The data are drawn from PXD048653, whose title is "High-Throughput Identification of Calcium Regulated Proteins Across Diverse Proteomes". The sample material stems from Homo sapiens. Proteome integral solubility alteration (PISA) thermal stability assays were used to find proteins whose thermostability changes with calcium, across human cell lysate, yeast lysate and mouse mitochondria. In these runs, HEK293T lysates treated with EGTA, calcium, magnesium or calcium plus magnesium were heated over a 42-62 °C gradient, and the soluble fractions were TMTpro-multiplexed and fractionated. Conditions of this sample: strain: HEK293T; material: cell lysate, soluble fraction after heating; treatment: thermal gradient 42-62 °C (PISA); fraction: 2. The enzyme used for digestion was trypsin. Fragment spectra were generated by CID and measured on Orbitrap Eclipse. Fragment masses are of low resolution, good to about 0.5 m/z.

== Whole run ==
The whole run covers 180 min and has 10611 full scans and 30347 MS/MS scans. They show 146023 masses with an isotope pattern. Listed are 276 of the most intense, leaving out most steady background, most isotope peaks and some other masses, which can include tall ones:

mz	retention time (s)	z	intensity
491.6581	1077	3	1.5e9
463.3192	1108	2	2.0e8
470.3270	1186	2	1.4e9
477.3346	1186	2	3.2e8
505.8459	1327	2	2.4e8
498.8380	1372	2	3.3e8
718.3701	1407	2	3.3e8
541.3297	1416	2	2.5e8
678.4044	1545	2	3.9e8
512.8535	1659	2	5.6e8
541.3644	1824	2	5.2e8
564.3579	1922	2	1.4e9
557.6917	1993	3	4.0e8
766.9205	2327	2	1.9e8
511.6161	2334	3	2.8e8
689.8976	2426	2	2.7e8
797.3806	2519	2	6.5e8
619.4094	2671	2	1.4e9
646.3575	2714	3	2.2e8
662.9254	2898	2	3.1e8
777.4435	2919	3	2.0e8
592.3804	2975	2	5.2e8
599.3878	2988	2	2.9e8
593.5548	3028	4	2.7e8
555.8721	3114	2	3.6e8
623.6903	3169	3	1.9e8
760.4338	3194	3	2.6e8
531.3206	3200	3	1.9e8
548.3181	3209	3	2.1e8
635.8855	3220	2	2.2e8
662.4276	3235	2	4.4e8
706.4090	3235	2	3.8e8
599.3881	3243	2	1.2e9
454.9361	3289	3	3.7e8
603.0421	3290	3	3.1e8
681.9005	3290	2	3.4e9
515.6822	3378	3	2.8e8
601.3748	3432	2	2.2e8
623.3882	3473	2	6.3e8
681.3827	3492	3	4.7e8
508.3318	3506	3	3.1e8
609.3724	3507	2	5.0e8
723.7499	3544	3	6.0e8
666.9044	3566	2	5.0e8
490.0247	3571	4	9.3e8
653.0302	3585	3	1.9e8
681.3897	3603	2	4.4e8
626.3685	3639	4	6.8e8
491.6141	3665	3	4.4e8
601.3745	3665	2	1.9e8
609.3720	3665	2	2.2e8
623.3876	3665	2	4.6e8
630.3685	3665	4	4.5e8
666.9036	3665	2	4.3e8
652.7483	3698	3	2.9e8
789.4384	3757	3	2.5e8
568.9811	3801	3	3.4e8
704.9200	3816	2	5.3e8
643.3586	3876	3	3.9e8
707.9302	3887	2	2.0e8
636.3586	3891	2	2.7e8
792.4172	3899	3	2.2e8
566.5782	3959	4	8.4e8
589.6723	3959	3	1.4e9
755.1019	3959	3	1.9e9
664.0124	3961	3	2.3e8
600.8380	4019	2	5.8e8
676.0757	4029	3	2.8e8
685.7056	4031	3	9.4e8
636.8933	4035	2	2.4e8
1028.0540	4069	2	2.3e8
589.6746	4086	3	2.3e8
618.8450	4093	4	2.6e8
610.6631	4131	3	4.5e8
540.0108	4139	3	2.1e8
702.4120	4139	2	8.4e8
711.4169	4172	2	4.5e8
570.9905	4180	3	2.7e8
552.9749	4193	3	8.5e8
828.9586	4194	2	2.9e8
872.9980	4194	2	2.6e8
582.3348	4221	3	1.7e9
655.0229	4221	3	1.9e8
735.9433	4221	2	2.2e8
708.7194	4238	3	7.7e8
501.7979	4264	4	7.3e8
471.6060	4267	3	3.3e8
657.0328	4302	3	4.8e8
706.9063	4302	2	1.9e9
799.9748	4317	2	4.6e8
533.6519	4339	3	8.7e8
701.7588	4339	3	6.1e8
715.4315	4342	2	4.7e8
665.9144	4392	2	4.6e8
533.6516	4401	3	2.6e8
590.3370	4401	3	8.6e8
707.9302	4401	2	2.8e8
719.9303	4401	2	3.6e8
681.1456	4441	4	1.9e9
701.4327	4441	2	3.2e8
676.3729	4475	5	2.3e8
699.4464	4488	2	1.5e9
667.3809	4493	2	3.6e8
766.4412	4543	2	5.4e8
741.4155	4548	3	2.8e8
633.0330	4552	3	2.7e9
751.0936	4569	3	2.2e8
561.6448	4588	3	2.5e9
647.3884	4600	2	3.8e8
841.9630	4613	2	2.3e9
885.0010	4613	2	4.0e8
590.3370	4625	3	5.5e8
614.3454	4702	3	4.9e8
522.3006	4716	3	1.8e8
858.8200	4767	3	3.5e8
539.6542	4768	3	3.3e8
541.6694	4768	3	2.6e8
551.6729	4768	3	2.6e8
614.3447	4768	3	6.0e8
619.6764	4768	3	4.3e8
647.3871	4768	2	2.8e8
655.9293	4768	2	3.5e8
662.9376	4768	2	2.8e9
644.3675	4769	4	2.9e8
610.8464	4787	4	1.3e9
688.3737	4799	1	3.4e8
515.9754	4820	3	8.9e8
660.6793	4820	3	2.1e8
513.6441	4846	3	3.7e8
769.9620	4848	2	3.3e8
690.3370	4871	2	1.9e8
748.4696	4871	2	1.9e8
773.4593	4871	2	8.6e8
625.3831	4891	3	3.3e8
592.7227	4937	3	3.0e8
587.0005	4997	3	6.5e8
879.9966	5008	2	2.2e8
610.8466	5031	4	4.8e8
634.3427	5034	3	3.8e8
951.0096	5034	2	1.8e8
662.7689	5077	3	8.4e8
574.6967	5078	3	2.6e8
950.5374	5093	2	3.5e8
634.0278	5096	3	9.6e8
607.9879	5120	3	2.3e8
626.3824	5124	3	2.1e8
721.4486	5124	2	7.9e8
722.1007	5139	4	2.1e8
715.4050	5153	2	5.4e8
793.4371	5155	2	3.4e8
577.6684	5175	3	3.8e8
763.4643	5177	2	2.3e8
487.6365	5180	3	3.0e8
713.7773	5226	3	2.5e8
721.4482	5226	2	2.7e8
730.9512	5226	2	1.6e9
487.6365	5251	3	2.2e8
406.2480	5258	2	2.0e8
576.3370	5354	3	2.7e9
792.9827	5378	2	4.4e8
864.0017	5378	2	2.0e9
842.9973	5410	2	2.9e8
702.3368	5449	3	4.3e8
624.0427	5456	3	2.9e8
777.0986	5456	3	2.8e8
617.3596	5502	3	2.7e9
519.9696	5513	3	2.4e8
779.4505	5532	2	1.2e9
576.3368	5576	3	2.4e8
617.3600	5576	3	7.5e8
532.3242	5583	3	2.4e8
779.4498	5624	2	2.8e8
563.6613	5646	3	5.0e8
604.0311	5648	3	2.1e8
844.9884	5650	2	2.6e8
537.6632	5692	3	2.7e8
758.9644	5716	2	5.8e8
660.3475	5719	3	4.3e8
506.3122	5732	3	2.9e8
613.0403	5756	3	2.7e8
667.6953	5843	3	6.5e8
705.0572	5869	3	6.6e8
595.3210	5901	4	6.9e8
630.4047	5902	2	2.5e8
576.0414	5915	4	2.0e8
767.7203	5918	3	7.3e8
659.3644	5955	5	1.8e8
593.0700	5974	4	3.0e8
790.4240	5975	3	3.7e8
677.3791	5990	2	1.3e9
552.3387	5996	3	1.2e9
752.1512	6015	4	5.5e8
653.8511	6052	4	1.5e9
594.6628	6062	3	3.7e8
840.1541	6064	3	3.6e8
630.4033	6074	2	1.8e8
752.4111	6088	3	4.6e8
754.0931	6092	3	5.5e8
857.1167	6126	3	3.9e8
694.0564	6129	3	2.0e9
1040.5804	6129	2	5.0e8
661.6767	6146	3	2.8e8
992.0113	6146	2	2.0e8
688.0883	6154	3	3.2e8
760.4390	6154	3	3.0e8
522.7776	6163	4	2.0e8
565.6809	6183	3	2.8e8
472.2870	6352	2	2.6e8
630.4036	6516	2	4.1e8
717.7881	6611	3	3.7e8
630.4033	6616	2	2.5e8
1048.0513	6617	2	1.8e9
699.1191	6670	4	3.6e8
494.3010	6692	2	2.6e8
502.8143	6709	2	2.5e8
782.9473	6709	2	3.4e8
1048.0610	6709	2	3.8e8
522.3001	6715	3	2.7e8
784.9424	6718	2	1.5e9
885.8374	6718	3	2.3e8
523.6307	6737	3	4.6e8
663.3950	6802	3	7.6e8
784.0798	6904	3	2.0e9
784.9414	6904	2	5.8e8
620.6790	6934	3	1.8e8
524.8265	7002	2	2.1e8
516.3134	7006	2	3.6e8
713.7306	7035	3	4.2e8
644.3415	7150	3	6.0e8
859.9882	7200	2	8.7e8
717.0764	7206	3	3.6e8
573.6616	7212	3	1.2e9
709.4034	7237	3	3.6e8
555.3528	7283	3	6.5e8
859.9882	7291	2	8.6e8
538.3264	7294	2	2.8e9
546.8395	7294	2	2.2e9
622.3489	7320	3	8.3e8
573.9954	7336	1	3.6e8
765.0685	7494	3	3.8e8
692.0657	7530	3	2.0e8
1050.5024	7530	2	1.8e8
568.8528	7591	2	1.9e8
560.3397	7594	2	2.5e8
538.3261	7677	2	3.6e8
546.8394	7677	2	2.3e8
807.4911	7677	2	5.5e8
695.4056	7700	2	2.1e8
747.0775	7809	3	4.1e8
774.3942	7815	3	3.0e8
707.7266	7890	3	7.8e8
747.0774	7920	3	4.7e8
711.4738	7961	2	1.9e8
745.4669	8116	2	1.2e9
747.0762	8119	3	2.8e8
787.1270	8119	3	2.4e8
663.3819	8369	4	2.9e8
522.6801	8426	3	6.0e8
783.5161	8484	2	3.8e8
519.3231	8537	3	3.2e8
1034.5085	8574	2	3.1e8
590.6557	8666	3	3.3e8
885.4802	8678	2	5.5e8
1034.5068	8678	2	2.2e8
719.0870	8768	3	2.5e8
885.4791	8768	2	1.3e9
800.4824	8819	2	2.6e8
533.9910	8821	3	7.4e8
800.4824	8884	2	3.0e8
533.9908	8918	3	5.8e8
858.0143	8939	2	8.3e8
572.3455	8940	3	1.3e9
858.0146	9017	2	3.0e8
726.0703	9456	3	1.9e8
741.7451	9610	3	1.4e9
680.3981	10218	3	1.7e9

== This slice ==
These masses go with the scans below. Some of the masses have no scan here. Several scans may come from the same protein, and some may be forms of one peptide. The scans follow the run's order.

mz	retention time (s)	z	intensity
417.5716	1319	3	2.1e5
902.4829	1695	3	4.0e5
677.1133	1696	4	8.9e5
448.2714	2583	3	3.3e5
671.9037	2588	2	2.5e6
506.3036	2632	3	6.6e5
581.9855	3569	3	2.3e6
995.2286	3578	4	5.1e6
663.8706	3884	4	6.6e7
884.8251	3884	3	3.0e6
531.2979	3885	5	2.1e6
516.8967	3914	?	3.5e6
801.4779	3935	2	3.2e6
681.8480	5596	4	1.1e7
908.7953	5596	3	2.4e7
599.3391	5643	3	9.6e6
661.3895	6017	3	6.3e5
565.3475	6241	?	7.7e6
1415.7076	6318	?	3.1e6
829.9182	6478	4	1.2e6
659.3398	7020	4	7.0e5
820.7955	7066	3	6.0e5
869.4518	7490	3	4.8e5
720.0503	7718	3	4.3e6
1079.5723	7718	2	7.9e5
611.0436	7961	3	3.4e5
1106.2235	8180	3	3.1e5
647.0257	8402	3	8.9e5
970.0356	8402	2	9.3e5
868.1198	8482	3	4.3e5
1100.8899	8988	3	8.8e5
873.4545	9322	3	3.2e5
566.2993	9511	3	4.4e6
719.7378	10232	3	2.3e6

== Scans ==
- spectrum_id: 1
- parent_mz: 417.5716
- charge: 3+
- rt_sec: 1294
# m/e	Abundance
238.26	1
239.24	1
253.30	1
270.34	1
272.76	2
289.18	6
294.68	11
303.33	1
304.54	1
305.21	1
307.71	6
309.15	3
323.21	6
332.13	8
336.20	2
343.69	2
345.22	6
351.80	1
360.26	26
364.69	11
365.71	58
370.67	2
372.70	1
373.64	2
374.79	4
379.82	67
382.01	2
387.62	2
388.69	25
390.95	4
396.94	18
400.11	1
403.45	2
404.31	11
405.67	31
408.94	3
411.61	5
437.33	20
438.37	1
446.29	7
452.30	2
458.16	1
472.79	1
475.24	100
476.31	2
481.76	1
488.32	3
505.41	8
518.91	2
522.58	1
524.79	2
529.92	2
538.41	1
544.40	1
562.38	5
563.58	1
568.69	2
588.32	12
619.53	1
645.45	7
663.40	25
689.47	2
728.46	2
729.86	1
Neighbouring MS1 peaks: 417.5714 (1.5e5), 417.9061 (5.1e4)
Annotated peaks:
289.18	y2
360.26	y3
475.24	y4
588.32	y5
294.68	y5++
345.22	y6++
373.64	y7++
404.31	b1
505.41	b2
562.38	b3
663.40	b4
332.13	b4++
388.69	b5++
446.29	b6++
364.69	y7-H2O++
645.45	b4-H2O
323.21	b4-H2O++
379.82	b5-H2O++
437.33	b6-H2O++
476.31	y4 isotope
563.58	b3 isotope
ID: [TMTpro]-VTGTLDANR
How sure: very strong, 99%
Other possibilities: -

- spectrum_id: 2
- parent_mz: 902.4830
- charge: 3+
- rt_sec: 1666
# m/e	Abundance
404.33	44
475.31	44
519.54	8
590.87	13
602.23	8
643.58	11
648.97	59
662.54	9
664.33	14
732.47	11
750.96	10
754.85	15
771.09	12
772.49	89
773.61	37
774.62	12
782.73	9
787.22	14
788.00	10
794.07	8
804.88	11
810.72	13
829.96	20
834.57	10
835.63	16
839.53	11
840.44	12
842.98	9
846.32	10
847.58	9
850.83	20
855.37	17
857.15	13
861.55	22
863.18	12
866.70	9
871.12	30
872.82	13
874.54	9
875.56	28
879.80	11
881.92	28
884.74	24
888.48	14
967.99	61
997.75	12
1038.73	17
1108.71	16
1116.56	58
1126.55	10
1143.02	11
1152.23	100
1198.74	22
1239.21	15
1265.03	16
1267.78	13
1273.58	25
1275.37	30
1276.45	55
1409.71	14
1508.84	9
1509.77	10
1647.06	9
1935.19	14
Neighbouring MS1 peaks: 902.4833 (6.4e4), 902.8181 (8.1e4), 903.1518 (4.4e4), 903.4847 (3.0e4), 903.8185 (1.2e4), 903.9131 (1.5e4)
Annotated peaks:
519.54	y8++
1108.71	y9
648.97	y11++
1508.84	y13
754.85	y13++
855.37	y15++
967.99	y17++
1116.56	y20++
404.33	b1
475.31	b2
643.58	b4
772.49	b5
1126.55	b8
1409.71	b11
834.57	y5-H2O
861.55	b15-H2O++
997.75	b7 or b19-H2O++
773.61	b5 isotope
1509.77	y13 isotope
ID: [TMTpro]-VAPAEPQEAPDSTAAGGSASK[TMTpro]R
How sure: strong, 90%
Other possibilities: -

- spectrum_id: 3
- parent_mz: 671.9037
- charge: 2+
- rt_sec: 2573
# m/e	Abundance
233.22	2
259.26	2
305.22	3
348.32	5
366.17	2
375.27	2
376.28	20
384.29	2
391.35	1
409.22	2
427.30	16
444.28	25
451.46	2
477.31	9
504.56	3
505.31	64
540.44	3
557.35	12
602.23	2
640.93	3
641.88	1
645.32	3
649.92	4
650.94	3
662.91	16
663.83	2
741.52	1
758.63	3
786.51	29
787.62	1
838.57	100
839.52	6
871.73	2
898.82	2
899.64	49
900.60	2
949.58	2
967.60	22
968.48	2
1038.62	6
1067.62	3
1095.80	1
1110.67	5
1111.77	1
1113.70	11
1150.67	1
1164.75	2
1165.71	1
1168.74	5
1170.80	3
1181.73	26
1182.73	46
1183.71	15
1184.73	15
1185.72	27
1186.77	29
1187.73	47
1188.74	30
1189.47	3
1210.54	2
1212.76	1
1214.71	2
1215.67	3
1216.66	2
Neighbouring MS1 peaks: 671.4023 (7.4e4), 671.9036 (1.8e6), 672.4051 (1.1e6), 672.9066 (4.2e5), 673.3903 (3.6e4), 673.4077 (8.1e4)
Annotated peaks:
444.28	y4
557.35	y5
838.57	y8
967.60	y9
376.28	b1
505.31	b2
602.23	b3
786.51	b5
899.64	b6
1067.62	b8
1168.74	b9
427.30	y4-NH3
540.44	y5-NH3
949.58	y9-H2O
1150.67	b9-H2O
348.32	a1
477.31	a2
662.91	p-H2O++
787.62	b5 isotope
839.52	y8 isotope
900.60	b6 isotope
968.48	y9 isotope
ID: [TMTpro]-AEPAIIPATR
How sure: very strong, 99%
Other possibilities: -

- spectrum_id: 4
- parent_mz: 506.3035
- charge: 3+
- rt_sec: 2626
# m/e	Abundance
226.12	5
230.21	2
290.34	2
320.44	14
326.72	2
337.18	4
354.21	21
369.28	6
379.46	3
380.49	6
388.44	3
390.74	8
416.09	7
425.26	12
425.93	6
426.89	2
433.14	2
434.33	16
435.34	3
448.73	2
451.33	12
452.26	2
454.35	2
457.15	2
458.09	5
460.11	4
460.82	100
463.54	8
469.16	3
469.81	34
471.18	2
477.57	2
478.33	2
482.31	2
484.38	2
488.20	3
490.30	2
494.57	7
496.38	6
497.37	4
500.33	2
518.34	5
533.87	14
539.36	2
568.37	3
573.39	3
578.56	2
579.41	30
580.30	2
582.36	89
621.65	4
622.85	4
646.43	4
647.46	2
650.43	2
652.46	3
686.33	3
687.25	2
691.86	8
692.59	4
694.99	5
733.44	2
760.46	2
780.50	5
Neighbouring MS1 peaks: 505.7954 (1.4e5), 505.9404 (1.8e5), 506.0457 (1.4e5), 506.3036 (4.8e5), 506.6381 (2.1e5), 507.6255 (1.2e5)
Annotated peaks:
451.33	y1
579.41	y3
650.43	y4
369.28	y5++
652.46	b3
780.50	b4
469.81	b6++
533.87	b8++
425.26	b5-H2O++
460.82	b6-H2O++
434.33	b5++ or y1-NH3
452.26	y1 isotope
580.30	y3 isotope
ID: [TMTpro]-YALQSAAGK[TMTpro]
How sure: strong, 90%
Other possibilities: -

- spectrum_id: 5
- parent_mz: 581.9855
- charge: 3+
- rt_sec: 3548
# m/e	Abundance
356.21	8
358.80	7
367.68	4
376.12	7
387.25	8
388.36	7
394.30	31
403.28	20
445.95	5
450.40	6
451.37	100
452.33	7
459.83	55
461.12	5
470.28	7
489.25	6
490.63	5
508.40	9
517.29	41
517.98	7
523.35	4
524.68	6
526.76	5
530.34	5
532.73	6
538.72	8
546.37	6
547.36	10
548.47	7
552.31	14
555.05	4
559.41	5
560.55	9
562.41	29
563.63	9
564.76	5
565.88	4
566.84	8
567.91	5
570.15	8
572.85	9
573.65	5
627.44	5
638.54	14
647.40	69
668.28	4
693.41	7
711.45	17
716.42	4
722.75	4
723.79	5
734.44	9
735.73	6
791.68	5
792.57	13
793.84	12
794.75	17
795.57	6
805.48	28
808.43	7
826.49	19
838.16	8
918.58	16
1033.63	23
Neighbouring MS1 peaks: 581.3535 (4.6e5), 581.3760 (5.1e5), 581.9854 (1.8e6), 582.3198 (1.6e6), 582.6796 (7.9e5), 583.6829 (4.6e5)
Annotated peaks:
451.37	y1
711.45	y3
826.49	y4
470.28	y5++
734.44	b4
805.48	b5
403.28	b5++
918.58	b6
459.83	b6++
1033.63	b7
517.29	b7++
562.41	y2-H2O
693.41	y3-H2O
808.43	y4-H2O
530.34	b2-H2O
716.42	b4-H2O
394.30	b5-H2O++
508.40	b7-H2O++
638.54	b9-H2O++
647.40	b3 or b9++
452.33	y1 isotope
ID: [TMTpro]-ENVSALDMEK[TMTpro]
How sure: very strong, 99%
Other possibilities: -

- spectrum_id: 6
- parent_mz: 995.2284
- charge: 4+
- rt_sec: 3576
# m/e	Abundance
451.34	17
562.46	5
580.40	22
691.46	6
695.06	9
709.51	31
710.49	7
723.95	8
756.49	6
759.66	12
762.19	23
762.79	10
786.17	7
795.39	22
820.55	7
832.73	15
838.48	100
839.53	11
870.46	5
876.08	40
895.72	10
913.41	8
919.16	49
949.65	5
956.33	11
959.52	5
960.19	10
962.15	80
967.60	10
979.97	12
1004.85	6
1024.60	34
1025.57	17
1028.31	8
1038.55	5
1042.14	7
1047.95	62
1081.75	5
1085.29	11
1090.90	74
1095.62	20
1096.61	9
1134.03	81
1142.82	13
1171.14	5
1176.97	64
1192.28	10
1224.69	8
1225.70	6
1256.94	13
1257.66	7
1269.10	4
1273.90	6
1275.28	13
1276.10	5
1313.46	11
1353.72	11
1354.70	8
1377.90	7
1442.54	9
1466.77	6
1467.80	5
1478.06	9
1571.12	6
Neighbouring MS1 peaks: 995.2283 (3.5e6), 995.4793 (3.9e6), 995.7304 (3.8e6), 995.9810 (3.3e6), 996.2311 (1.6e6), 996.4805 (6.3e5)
Annotated peaks:
451.34	y1
580.40	y2
709.51	y3
838.48	y4
967.60	y5
1024.60	y6
1095.62	y7
1224.69	y8
1353.72	y9
1466.77	y10
695.06	b9++
895.72	b13++
959.52	b14++
1028.31	b15++
1085.29	b16++
1142.82	b17++
762.19	b17+++
795.39	b18+++
1256.94	b19++
1313.46	b20++
876.08	b20+++
1377.90	b21++
919.16	b21+++
1442.54	b22++
962.15	b22+++
1478.06	b23++
1047.95	b25+++
1090.90	b26+++
1176.97	b28+++
562.46	y2-H2O
691.46	y3-H2O
820.55	y4-H2O
759.66	b10++ or b4
1192.28	b18++ or y28+++
710.49	y3 isotope
839.53	y4 isotope
1025.57	y6 isotope
1096.61	y7 isotope
1225.70	y8 isotope
1354.70	y9 isotope
1467.80	y10 isotope
ID: [TMTpro]-VAQREEELEETGNQHNDVEIEEAGEEEEK[TMTpro]
How sure: very strong, 99%
Other possibilities: -

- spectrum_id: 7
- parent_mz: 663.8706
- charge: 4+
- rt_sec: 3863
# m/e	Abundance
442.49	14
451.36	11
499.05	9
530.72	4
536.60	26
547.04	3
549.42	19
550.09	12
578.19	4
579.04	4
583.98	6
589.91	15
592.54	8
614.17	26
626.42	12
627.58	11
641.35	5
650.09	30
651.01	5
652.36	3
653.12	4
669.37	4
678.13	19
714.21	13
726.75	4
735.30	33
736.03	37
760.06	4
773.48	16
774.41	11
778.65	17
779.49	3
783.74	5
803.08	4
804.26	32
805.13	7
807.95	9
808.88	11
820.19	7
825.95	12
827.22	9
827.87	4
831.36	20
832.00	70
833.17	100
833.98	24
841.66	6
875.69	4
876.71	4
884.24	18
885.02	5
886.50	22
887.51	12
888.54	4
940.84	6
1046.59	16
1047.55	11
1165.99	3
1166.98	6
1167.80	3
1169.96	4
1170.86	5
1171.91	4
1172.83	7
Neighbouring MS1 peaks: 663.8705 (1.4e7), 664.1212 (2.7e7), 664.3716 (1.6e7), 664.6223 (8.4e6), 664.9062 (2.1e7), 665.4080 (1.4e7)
Annotated peaks:
451.36	y1
442.49	y2++
499.05	y3++
549.42	y4++
614.17	y5++
678.13	y6++
735.30	y7++
804.26	y8++
536.60	y8+++
884.24	y9++
589.91	y9+++
940.84	y10++
626.42	b3
773.48	b4
886.50	b5
1046.59	b6
592.54	b7++
650.09	b8++
714.21	b9++
778.65	b10++
887.51	b5 isotope
1047.55	b6 isotope
ID: [TMTpro]-ASYFIC[Carbamidomethyl]HDQETIK[TMTpro]K[TMTpro]
How sure: very strong, 99%
Other possibilities: -

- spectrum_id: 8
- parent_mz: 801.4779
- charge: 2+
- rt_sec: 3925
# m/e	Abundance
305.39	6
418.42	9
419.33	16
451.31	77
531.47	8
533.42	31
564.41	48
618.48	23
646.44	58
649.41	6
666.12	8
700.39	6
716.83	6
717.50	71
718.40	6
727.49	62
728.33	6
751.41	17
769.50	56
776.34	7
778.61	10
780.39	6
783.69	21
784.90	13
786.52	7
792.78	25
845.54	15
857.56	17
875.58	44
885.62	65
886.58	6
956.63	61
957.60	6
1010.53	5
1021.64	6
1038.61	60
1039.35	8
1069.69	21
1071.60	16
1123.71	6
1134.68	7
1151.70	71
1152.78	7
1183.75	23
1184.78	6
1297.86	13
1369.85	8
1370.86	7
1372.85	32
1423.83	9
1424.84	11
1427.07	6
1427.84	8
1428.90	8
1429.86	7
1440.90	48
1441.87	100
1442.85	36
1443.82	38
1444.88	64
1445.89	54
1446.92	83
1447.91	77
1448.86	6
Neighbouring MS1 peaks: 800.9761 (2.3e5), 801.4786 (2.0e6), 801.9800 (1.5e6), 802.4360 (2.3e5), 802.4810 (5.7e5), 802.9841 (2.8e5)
Annotated peaks:
451.31	y1
564.41	y2
727.49	y3
885.62	y5
956.63	y6
1069.69	y7
1183.75	y8
419.33	b1
533.42	b2
646.44	b3
717.50	b4
875.58	b6
1038.61	b7
1151.70	b8
700.39	b4-NH3
786.52	b5-H2O
857.56	b6-H2O
1021.64	b7-NH3
1134.68	b8-NH3
618.48	a3
1010.53	a7
1123.71	a8
792.78	p-H2O++
718.40	b4 isotope
728.33	y3 isotope
886.58	y5 isotope
957.60	y6 isotope
1152.78	b8 isotope
1184.78	y8 isotope
ID: [TMTpro]-NNLASAYLK[TMTpro]
How sure: very strong, 99%
Other possibilities: -

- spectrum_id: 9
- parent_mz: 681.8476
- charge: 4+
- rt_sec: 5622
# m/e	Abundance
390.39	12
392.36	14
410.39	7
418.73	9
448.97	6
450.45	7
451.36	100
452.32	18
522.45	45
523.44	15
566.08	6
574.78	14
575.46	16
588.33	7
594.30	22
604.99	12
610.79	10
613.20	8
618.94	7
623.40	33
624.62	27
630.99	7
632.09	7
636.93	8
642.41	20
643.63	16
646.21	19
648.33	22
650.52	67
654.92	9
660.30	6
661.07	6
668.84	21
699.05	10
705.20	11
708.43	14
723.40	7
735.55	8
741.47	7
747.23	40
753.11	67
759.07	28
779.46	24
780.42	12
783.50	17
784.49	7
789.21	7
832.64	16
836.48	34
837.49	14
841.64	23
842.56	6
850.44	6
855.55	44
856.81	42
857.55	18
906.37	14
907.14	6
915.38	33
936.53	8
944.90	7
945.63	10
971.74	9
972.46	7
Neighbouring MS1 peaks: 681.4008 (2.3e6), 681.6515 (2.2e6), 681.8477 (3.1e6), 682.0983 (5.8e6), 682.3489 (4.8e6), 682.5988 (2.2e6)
Annotated peaks:
451.36	y1
522.45	y2
623.40	y3
783.50	y4
448.97	y5++
594.30	b3
708.43	b4
779.46	b5
836.48	b6
841.64	b14++
915.38	b15++
971.74	b16++
759.07	b13-H2O++
832.64	b14-H2O++
392.36	b1 or y4++
452.32	y1 isotope
523.44	y2 isotope
780.42	b5 isotope
784.49	y4 isotope
837.49	b6 isotope
ID: [TMTpro]-SMANAGPNTNGSQFFIC[Carbamidomethyl]TAK[TMTpro]
How sure: very strong, 99%
Other possibilities: -

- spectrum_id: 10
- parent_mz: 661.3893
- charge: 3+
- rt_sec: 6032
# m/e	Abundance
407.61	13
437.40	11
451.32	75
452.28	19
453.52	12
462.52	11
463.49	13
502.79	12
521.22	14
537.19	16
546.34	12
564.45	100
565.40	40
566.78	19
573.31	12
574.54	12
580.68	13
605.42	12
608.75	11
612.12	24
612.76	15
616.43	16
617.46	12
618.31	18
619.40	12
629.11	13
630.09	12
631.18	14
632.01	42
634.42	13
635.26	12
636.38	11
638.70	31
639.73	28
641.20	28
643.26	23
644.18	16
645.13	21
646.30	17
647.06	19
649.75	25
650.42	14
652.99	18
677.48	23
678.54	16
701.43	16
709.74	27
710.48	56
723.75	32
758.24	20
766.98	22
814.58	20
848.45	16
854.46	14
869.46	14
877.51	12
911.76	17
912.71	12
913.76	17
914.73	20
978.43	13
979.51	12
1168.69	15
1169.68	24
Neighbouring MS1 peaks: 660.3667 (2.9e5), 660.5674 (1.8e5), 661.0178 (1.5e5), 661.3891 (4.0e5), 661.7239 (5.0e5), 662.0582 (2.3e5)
Annotated peaks:
451.32	y1
564.45	y2
677.48	y3
814.58	y4
854.46	b5
1168.69	b8
452.28	y1 isotope
565.40	y2 isotope
ID: [TMTpro]-SGYIESVQHILK[TMTpro]
How sure: very strong, 99%
Other possibilities: -

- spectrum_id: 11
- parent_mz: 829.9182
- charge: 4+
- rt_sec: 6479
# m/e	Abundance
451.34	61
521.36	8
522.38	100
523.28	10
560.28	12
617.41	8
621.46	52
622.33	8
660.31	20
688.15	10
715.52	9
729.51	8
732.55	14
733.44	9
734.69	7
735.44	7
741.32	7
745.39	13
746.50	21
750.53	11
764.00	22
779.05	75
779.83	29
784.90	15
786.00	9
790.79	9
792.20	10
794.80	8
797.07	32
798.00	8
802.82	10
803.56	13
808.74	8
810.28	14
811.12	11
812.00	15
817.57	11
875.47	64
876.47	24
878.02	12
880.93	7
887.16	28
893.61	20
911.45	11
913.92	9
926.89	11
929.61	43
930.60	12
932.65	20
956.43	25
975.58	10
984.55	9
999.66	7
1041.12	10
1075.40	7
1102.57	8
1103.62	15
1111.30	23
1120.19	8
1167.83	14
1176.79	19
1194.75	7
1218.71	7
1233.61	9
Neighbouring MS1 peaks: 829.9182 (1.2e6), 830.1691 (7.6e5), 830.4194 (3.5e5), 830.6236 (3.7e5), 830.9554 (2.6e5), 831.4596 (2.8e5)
Annotated peaks:
451.34	y1
522.38	y2
621.46	y3
750.53	y4
878.02	y14++
999.66	y16++
617.41	b3
746.50	b4
875.47	b5
1103.62	b7
984.55	b15++
1120.19	b18++
1176.79	b19++
975.58	b15-H2O++
1041.12	b16++ or y17-H2O++
523.28	y2 isotope
622.33	y3 isotope
876.47	b5 isotope
ID: [TMTpro]-QLAEEPMDTDQGNSM[Oxidation]LSAIQSEVAK[TMTpro]
How sure: strong, 95%
Other possibilities: -

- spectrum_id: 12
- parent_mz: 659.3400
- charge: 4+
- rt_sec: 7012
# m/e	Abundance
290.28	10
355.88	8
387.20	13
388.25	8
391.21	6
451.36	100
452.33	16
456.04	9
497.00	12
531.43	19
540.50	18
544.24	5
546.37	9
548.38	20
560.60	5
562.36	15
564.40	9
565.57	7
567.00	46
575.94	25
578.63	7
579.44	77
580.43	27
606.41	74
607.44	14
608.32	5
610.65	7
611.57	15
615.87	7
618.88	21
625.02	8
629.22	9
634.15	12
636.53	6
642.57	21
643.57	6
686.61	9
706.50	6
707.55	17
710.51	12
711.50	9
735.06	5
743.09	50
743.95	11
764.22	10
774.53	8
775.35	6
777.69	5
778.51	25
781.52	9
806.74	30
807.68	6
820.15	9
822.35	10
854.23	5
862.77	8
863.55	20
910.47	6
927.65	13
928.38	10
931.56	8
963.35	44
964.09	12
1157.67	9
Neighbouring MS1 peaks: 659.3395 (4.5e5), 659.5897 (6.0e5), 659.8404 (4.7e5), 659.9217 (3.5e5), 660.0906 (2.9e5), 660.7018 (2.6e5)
Annotated peaks:
451.36	y1
579.44	y2
290.28	y2++
710.51	y3
355.88	y3++
781.52	y4
391.21	y4++
910.47	y5
456.04	y5++
634.15	y9++
707.55	y10++
743.09	y11++
822.35	y13++
606.41	b3
774.53	b5
611.57	b9++
806.74	b13++
927.65	b15++
963.35	b16++
562.36	y2-NH3
625.02	y9-H2O++
452.33	y1 isotope
580.43	y2 isotope
607.44	b3 isotope
ID: [TMTpro]-TSLPAW[Dioxidation]SAAM[Oxidation]DAGLEAMQK[TMTpro]
How sure: strong, 85%
Other possibilities: other, very weak, 15%

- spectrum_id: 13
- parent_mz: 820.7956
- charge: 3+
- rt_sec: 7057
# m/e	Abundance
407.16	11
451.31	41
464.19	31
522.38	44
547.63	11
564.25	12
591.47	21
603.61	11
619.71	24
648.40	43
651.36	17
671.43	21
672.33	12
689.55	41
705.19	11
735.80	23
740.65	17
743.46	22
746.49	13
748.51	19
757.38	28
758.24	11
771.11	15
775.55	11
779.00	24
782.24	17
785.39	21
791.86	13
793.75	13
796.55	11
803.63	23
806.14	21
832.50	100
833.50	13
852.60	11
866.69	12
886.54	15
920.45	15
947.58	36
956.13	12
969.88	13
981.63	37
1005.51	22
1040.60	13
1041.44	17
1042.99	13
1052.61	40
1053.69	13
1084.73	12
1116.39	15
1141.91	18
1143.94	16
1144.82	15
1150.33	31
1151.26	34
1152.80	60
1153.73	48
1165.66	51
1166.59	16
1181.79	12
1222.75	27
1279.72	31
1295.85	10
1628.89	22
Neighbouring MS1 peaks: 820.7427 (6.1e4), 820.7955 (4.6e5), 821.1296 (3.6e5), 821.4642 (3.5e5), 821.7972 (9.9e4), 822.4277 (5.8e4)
Annotated peaks:
451.31	y1
522.38	y2
832.50	y5
947.58	y6
1084.73	y7
1181.79	y8
1295.85	y10
648.40	y10++
705.19	y11++
740.65	y12++
886.54	y14++
1042.99	y17++
852.60	b5
981.63	b6
1052.61	b7
1165.66	b8
1222.75	b9
1279.72	b10
757.38	b12++
1628.89	b13
920.45	b15++
1005.51	b17++
671.43	b4-H2O
748.51	b12-H2O++
806.14	b13-H2O++
591.47	y8++ or y14+++
672.33	b4-H2O isotope
833.50	y5 isotope
1053.69	b7 isotope
1166.59	b8 isotope
ID: [TMTpro]-ALSIYEALGGPHDPNVAK[TMTpro]
How sure: very strong, 99%
Other possibilities: -

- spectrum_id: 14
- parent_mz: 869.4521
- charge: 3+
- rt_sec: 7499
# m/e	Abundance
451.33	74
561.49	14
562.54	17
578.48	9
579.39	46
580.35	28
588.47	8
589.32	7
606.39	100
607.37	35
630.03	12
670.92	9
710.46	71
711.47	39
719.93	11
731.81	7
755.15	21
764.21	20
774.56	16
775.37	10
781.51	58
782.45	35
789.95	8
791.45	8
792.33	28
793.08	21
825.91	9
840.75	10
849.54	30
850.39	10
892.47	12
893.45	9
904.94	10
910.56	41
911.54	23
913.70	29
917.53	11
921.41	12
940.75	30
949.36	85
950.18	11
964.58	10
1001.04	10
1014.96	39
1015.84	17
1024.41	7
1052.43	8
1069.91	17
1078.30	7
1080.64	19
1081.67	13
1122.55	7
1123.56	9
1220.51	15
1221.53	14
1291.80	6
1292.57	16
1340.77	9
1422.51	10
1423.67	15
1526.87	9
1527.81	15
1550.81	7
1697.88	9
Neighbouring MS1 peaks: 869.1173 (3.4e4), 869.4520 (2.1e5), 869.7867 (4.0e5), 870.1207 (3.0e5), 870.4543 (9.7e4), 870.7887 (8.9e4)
Against scan 12, the neutral mass is about 28.00 Da lighter. Shared peaks include scan 12's b3, b5, y1, y2, y3, y4 and y5. Shifted by that mass, divided by the ion's charge: that scan's b13++ to 792.33, b15++ to 913.70, b16++ to 949.36.
Annotated peaks:
451.33	y1
579.39	y2
710.46	y3
781.51	y4
910.56	y5
1080.64	y7
1001.04	y16++
606.39	b3
774.56	b5
964.58	b6
1122.55	b8
1340.77	b10
670.92	b10++
1526.87	b12
764.21	b12++
792.33	b13++
913.70	b15++
949.36	b16++
1014.96	b17++
561.49	y2-H2O
892.47	y5-H2O
755.15	b12-H2O++
578.48	a3
607.37	b3 isotope
711.47	y3 isotope
775.37	b5 isotope
782.45	y4 isotope
911.54	y5 isotope
1081.67	y7 isotope
ID: [TMTpro]-TSLPAW[Trp->Kynurenin]SAAM[Oxidation]DAGLEAMQK[TMTpro]
How sure: strong, 90%
Other possibilities: -

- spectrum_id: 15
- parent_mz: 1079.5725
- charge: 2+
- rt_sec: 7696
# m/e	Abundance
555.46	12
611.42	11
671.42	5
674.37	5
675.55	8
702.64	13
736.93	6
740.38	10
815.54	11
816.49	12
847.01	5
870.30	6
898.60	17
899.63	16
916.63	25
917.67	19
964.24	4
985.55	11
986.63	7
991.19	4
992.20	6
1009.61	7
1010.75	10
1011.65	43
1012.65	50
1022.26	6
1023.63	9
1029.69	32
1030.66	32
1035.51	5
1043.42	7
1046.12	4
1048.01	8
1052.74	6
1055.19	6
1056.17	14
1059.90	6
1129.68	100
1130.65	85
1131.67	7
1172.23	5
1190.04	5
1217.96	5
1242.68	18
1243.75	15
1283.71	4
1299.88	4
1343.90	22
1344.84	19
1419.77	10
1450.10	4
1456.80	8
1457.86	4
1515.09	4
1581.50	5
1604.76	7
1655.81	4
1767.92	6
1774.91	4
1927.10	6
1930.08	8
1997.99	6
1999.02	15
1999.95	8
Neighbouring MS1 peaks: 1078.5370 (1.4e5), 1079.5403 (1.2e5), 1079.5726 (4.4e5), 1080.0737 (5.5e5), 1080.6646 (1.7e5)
Annotated peaks:
611.42	y2
740.38	y3
1129.68	y6
1242.68	y7
1343.90	y8
1456.80	y9
555.46	b2
702.64	b3
815.54	b4
916.63	b5
1029.69	b6
898.60	b5-H2O
1011.65	b6-H2O
674.37	a3
917.67	b5 isotope
1130.65	y6 isotope
1243.75	y7 isotope
1344.84	y8 isotope
1457.86	y9 isotope
ID: [TMTpro]-SYFLTIPYEEC[Carbamidomethyl]K[TMTpro]
How sure: very strong, 99%
Other possibilities: -

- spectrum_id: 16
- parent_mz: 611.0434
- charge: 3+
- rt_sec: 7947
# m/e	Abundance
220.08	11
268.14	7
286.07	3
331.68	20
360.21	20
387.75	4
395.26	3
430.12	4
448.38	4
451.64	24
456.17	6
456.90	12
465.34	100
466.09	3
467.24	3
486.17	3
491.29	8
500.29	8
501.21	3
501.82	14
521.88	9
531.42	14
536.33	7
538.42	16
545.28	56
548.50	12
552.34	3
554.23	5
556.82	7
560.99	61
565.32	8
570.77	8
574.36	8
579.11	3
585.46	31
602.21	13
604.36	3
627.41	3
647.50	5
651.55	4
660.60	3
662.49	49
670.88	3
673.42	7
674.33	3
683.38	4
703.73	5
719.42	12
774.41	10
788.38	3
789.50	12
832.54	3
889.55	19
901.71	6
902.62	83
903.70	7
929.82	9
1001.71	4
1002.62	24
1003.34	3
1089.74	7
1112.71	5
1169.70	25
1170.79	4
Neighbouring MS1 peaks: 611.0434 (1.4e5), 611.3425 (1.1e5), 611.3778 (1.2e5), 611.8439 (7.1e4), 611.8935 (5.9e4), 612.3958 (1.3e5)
Annotated peaks:
565.32	y2
662.49	y3
331.68	y3++
719.42	y4
360.21	y4++
832.54	y5
929.82	y6
465.34	y6++
521.88	y7++
789.50	b4
902.62	b5
1112.71	b7
1169.70	b8
585.46	b8++
491.29	b6-H2O++
451.64	b5++ or y1
903.70	b5 isotope
1170.79	b8 isotope
ID: [TMTpro]-LEEILPLGPNK[TMTpro]
How sure: very strong, 99%
Other possibilities: -

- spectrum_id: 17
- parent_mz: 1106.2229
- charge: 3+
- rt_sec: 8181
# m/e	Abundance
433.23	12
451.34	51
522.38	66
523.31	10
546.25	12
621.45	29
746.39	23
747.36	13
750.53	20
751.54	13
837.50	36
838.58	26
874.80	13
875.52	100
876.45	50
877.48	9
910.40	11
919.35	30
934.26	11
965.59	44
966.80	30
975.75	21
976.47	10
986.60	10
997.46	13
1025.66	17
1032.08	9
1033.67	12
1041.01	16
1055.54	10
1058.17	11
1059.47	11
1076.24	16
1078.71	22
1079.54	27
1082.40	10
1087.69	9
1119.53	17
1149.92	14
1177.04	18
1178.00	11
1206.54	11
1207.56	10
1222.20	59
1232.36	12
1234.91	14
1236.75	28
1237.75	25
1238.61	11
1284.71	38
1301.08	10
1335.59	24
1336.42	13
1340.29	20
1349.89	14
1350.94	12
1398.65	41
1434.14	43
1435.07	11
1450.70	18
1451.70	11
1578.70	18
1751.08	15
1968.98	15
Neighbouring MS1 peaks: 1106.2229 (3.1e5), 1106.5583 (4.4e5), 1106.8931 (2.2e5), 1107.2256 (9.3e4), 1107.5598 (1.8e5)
The same neutral mass as scan 11, in a different charge state, but 28 min later. A modification may sit on another residue here, which would move the fragments between the two sites. The peaks in common include that scan's b4, b19++, y1, y2, y3 and y4.
Annotated peaks:
451.34	y1
522.38	y2
621.45	y3
750.53	y4
837.50	y5
965.59	y6
1078.71	y7
1236.75	y9
1349.89	y10
934.26	y15++
433.23	b1
546.25	b2
746.39	b4
1119.53	b7
1335.59	b9
1450.70	b10
1578.70	b11
919.35	b14++
1041.01	b16++
1177.04	b19++
1398.65	b23++
1434.14	b24++
1032.08	b16-H2O++
875.52	b5 or b13++
523.31	y2 isotope
747.36	b4 isotope
1237.75	y9 isotope
1336.42	b9 isotope
1451.70	b10 isotope
ID: [TMTpro]-QLAEEPM[Oxidation]DTDQGNSMLSAIQSEVAK[TMTpro]
How sure: very strong, 98%
Other possibilities: -

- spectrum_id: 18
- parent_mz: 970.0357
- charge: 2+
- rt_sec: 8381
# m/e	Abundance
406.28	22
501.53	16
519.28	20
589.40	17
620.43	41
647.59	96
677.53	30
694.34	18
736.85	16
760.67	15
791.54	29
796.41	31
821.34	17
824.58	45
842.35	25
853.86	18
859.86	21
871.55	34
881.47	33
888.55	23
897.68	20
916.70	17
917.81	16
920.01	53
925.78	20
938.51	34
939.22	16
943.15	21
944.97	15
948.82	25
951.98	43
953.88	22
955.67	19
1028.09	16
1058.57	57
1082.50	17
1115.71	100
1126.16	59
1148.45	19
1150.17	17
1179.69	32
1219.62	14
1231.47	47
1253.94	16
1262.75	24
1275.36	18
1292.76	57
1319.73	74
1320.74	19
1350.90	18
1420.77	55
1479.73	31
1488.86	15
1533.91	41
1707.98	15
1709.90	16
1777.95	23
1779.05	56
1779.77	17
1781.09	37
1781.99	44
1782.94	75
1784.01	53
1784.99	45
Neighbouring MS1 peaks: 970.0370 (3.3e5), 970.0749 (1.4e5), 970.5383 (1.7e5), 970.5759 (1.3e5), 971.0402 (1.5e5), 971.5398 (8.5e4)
Annotated peaks:
589.40	y5
791.54	y7
1058.57	y10
1115.71	y11
1262.75	y12
1319.73	y13
1420.77	y14
1533.91	y15
406.28	b1
519.28	b2
620.43	b3
677.53	b4
824.58	b5
881.47	b6
1219.62	b10
1350.90	b11
1479.73	b12
501.53	b2-H2O
1320.74	y13 isotope
ID: [TMTpro]-TLTGFGPGLAMETALR
How sure: very strong, 99%
Other possibilities: -

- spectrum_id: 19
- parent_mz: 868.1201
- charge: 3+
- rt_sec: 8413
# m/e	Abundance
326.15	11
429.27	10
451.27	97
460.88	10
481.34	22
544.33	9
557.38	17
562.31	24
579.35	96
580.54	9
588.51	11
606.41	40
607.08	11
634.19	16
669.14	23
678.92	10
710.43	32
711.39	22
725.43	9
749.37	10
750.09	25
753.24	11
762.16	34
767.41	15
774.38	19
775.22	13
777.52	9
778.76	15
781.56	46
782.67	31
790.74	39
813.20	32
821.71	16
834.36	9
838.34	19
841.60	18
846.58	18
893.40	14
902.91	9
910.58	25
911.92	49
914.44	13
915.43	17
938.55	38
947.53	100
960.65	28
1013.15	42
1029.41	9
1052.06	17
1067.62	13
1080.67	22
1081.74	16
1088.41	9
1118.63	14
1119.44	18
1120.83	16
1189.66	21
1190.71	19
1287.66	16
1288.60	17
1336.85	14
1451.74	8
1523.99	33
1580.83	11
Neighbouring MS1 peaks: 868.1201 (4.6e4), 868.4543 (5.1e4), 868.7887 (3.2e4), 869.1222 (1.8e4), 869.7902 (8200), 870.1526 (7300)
Against scan 14, the neutral mass is about 4.00 Da lighter. Recurring here: that scan's b3, b5, y1, y2, y3, y4, y5 and y7. Moved by the same mass, divided by the ion's charge: scan 14's b6 to 960.65, b8 to 1118.63, b10 to 1336.85, b10++ to 669.14, b12++ to 762.16.
Annotated peaks:
451.27	y1
579.35	y2
710.43	y3
781.56	y4
910.58	y5
1080.67	y7
634.19	y9++
778.76	y12++
915.43	y14++
606.41	b3
774.38	b5
960.65	b6
1118.63	b8
1189.66	b9
1336.85	b10
669.14	b10++
1451.74	b11
762.16	b12++
790.74	b13++
911.92	b15++
562.31	y2-NH3
893.40	y5-NH3
1067.62	b18-H2O++
580.54	y2 isotope
1081.74	y7 isotope
1190.71	b9 isotope
ID: [TMTpro]-TSLPAWSAAM[Oxidation]DAGLEAMQK[TMTpro]
How sure: very strong, 99%
Other possibilities: -

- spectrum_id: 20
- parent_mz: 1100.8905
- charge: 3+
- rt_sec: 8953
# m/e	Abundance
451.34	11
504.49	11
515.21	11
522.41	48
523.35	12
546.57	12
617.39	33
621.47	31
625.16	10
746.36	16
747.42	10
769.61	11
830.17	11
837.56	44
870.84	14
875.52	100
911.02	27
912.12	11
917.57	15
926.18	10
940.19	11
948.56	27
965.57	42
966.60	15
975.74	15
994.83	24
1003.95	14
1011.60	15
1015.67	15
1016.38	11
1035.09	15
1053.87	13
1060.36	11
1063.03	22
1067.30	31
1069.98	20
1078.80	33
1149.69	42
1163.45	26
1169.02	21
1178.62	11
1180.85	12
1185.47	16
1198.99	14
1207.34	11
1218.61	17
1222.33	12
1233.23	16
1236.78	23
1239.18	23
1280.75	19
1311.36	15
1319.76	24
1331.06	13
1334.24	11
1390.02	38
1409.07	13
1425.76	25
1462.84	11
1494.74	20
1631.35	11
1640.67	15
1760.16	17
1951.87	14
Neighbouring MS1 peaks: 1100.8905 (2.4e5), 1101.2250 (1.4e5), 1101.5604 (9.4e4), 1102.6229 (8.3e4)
Compared with scan 11, this peptide measures about 15.99 Da lighter. The peaks in common include that scan's b3, b4, b5, y1, y2 and y3. Shifted by that mass, divided by the ion's charge: that scan's b19++ to 1169.02.
Annotated peaks:
451.34	y1
522.41	y2
621.47	y3
837.56	y5
965.57	y6
1078.80	y7
1149.69	y8
1236.78	y9
617.39	b3
746.36	b4
875.52	b5
1218.61	b8
1319.76	b9
911.02	b14++
1951.87	b15
1169.02	b19++
1390.02	b23++
948.56	y6-NH3
1462.84	y11-H2O
1425.76	b24++ or y24-H2O++
523.35	y2 isotope
747.42	b4 isotope
966.60	y6 isotope
ID: [TMTpro]-QLAEEPMDTDQGNSMLSAIQSEVAK[TMTpro]
How sure: very strong, 99%
Other possibilities: -

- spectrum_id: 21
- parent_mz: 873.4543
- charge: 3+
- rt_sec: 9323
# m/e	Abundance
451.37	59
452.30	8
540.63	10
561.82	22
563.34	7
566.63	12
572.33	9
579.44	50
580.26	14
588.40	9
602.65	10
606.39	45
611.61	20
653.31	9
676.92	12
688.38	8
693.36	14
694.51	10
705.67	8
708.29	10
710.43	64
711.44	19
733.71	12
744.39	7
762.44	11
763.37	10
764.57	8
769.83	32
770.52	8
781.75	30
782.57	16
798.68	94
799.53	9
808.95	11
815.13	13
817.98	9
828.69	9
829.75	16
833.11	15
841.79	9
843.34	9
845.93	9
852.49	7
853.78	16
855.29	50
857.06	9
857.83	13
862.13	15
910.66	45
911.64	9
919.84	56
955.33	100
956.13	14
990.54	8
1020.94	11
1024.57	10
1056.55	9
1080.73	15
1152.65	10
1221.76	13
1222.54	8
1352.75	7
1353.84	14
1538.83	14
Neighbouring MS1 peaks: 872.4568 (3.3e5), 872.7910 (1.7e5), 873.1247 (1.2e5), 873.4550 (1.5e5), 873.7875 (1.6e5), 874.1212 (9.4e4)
Compared with scan 12, the neutral mass is about 15.99 Da lighter. The peaks in common include that scan's b3, b9++, y1, y2, y3, y4 and y5. Shifted by that mass, divided by the ion's charge: that scan's b13++ to 798.68, b15++ to 919.84, b16++ to 955.33.
Annotated peaks:
451.37	y1
579.44	y2
710.43	y3
781.75	y4
910.66	y5
1080.73	y7
606.39	b3
1221.76	b9
611.61	b9++
1352.75	b10
676.92	b10++
1538.83	b12
769.83	b12++
798.68	b13++
855.29	b14++
919.84	b15++
955.33	b16++
1020.94	b17++
693.36	y3-NH3
588.40	b3-H2O
602.65	b9-H2O++
452.30	y1 isotope
580.26	y2 isotope
711.44	y3 isotope
782.57	y4 isotope
911.64	y5 isotope
ID: [TMTpro]-TSLPAW[Dioxidation]SAAMDAGLEAMQK[TMTpro]
How sure: moderate, 80%
Other possibilities: other, very weak, 20%

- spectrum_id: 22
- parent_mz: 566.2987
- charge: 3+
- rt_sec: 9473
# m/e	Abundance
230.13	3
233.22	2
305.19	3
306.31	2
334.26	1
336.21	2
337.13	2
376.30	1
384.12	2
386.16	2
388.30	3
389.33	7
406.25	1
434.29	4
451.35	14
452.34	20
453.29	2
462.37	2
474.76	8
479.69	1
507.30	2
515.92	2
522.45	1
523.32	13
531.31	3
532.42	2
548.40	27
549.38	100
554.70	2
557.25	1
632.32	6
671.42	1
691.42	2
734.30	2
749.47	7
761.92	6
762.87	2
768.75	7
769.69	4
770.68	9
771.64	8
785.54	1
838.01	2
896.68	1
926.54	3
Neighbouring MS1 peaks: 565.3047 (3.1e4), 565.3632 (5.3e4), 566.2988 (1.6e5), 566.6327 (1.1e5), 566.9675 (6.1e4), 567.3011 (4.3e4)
Annotated peaks: none made
ID: unknown

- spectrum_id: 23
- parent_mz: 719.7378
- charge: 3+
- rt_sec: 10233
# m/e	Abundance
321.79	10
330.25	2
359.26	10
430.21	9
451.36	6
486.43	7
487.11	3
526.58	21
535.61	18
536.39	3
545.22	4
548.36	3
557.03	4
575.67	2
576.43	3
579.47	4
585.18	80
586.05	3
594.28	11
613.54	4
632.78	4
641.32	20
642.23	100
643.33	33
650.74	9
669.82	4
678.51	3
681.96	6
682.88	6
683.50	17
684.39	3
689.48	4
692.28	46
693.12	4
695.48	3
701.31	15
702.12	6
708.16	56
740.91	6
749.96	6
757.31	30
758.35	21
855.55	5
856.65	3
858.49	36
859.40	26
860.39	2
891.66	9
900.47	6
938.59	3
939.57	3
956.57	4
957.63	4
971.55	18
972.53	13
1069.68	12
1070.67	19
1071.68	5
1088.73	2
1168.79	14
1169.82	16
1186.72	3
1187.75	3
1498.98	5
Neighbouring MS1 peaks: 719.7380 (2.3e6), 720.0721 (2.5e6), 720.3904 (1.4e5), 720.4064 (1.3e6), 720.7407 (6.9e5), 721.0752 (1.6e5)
Annotated peaks:
956.57	y5
1069.68	y6
535.61	y6++
650.74	y8++
891.66	y12++
858.49	b5
430.21	b5++
1088.73	b7
938.59	y5-H2O
939.57	y5-NH3
526.58	y6-H2O++
641.32	y8-H2O++
1070.67	b7-H2O
1071.68	b7-H2O isotope
ID: [TMTpro]-APDNRETLDHK[TMTpro]PR
How sure: strong, 90%
Other possibilities: -

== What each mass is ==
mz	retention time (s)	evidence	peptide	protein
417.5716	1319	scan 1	[TMTpro]-VTGTLDANR	FSCN1
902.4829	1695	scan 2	[TMTpro]-VAPAEPQEAPDSTAAGGSASK[TMTpro]R	TKFC
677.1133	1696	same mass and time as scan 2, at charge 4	[TMTpro]-VAPAEPQEAPDSTAAGGSASK[TMTpro]R	TKFC
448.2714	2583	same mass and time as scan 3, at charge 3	[TMTpro]-AEPAIIPATR	KATNB1
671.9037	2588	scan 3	[TMTpro]-AEPAIIPATR	KATNB1
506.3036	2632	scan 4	[TMTpro]-YALQSAAGK[TMTpro]	PDS5B
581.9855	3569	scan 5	[TMTpro]-ENVSALDMEK[TMTpro]	PNN
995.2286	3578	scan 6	[TMTpro]-VAQREEELEETGNQHNDVEIEEAGEEEEK[TMTpro]	PNN
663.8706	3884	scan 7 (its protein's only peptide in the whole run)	[TMTpro]-ASYFIC[Carbamidomethyl]HDQETIK[TMTpro]K[TMTpro]	PGM2 (rests on one peptide)
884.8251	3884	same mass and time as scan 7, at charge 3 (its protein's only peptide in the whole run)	[TMTpro]-ASYFIC[Carbamidomethyl]HDQETIK[TMTpro]K[TMTpro]	PGM2 (rests on one peptide)
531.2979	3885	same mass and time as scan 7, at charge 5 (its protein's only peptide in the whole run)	[TMTpro]-ASYFIC[Carbamidomethyl]HDQETIK[TMTpro]K[TMTpro]	PGM2 (rests on one peptide)
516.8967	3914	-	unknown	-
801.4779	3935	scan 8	[TMTpro]-NNLASAYLK[TMTpro]	KLC3
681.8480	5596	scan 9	[TMTpro]-SMANAGPNTNGSQFFIC[Carbamidomethyl]TAK[TMTpro]	PPIA (or a close relative)
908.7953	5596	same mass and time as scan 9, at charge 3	[TMTpro]-SMANAGPNTNGSQFFIC[Carbamidomethyl]TAK[TMTpro]	PPIA (or a close relative)
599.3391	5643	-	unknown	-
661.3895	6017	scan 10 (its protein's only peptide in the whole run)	[TMTpro]-SGYIESVQHILK[TMTpro]	MGME1 (rests on one peptide)
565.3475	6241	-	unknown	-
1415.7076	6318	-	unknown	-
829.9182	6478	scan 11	[TMTpro]-QLAEEPMDTDQGNSM[Oxidation]LSAIQSEVAK[TMTpro]	UCHL5
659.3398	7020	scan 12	[TMTpro]-TSLPAW[Dioxidation]SAAM[Oxidation]DAGLEAMQK[TMTpro]	TKFC
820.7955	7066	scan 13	[TMTpro]-ALSIYEALGGPHDPNVAK[TMTpro]	KLC3
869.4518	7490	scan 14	[TMTpro]-TSLPAW[Trp->Kynurenin]SAAM[Oxidation]DAGLEAMQK[TMTpro]	TKFC
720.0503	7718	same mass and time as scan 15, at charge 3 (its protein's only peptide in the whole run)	[TMTpro]-SYFLTIPYEEC[Carbamidomethyl]K[TMTpro]	NMRK1 (rests on one peptide)
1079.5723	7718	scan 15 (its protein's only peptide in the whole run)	[TMTpro]-SYFLTIPYEEC[Carbamidomethyl]K[TMTpro]	NMRK1 (rests on one peptide)
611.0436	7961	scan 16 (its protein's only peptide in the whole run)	[TMTpro]-LEEILPLGPNK[TMTpro]	FAM120B (rests on one peptide)
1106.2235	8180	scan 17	[TMTpro]-QLAEEPM[Oxidation]DTDQGNSMLSAIQSEVAK[TMTpro]	UCHL5
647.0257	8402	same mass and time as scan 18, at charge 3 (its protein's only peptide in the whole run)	[TMTpro]-TLTGFGPGLAMETALR	MED13 (rests on one peptide)
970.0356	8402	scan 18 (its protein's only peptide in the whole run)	[TMTpro]-TLTGFGPGLAMETALR	MED13 (rests on one peptide)
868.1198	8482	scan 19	[TMTpro]-TSLPAWSAAM[Oxidation]DAGLEAMQK[TMTpro]	TKFC
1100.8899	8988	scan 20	[TMTpro]-QLAEEPMDTDQGNSMLSAIQSEVAK[TMTpro]	UCHL5
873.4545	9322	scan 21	[TMTpro]-TSLPAW[Dioxidation]SAAMDAGLEAMQK[TMTpro] (uncertain)	TKFC, if the peptide is right
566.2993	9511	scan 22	unknown	-
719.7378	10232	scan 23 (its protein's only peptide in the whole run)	[TMTpro]-APDNRETLDHK[TMTpro]PR	STT3B (rests on one peptide)

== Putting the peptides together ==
- Scans 2, 12, 14 and 19: 2 peptides of Triokinase/FMN cyclase (TKFC, Q3LXA3). These scans cover residues 352-373 and 466-484 of its 575 residues. Scan 21 may belong here too.
- Scans 5 and 6: 2 peptides of Pinin (PNN, Q9H307). These scans cover residues 312-340 and 447-456 of its 717 residues.
- Scans 8 and 13: 2 peptides of Kinesin light chain 3 (KLC3, Q6P597). These scans cover residues 359-376 and 379-387 of its 504 residues.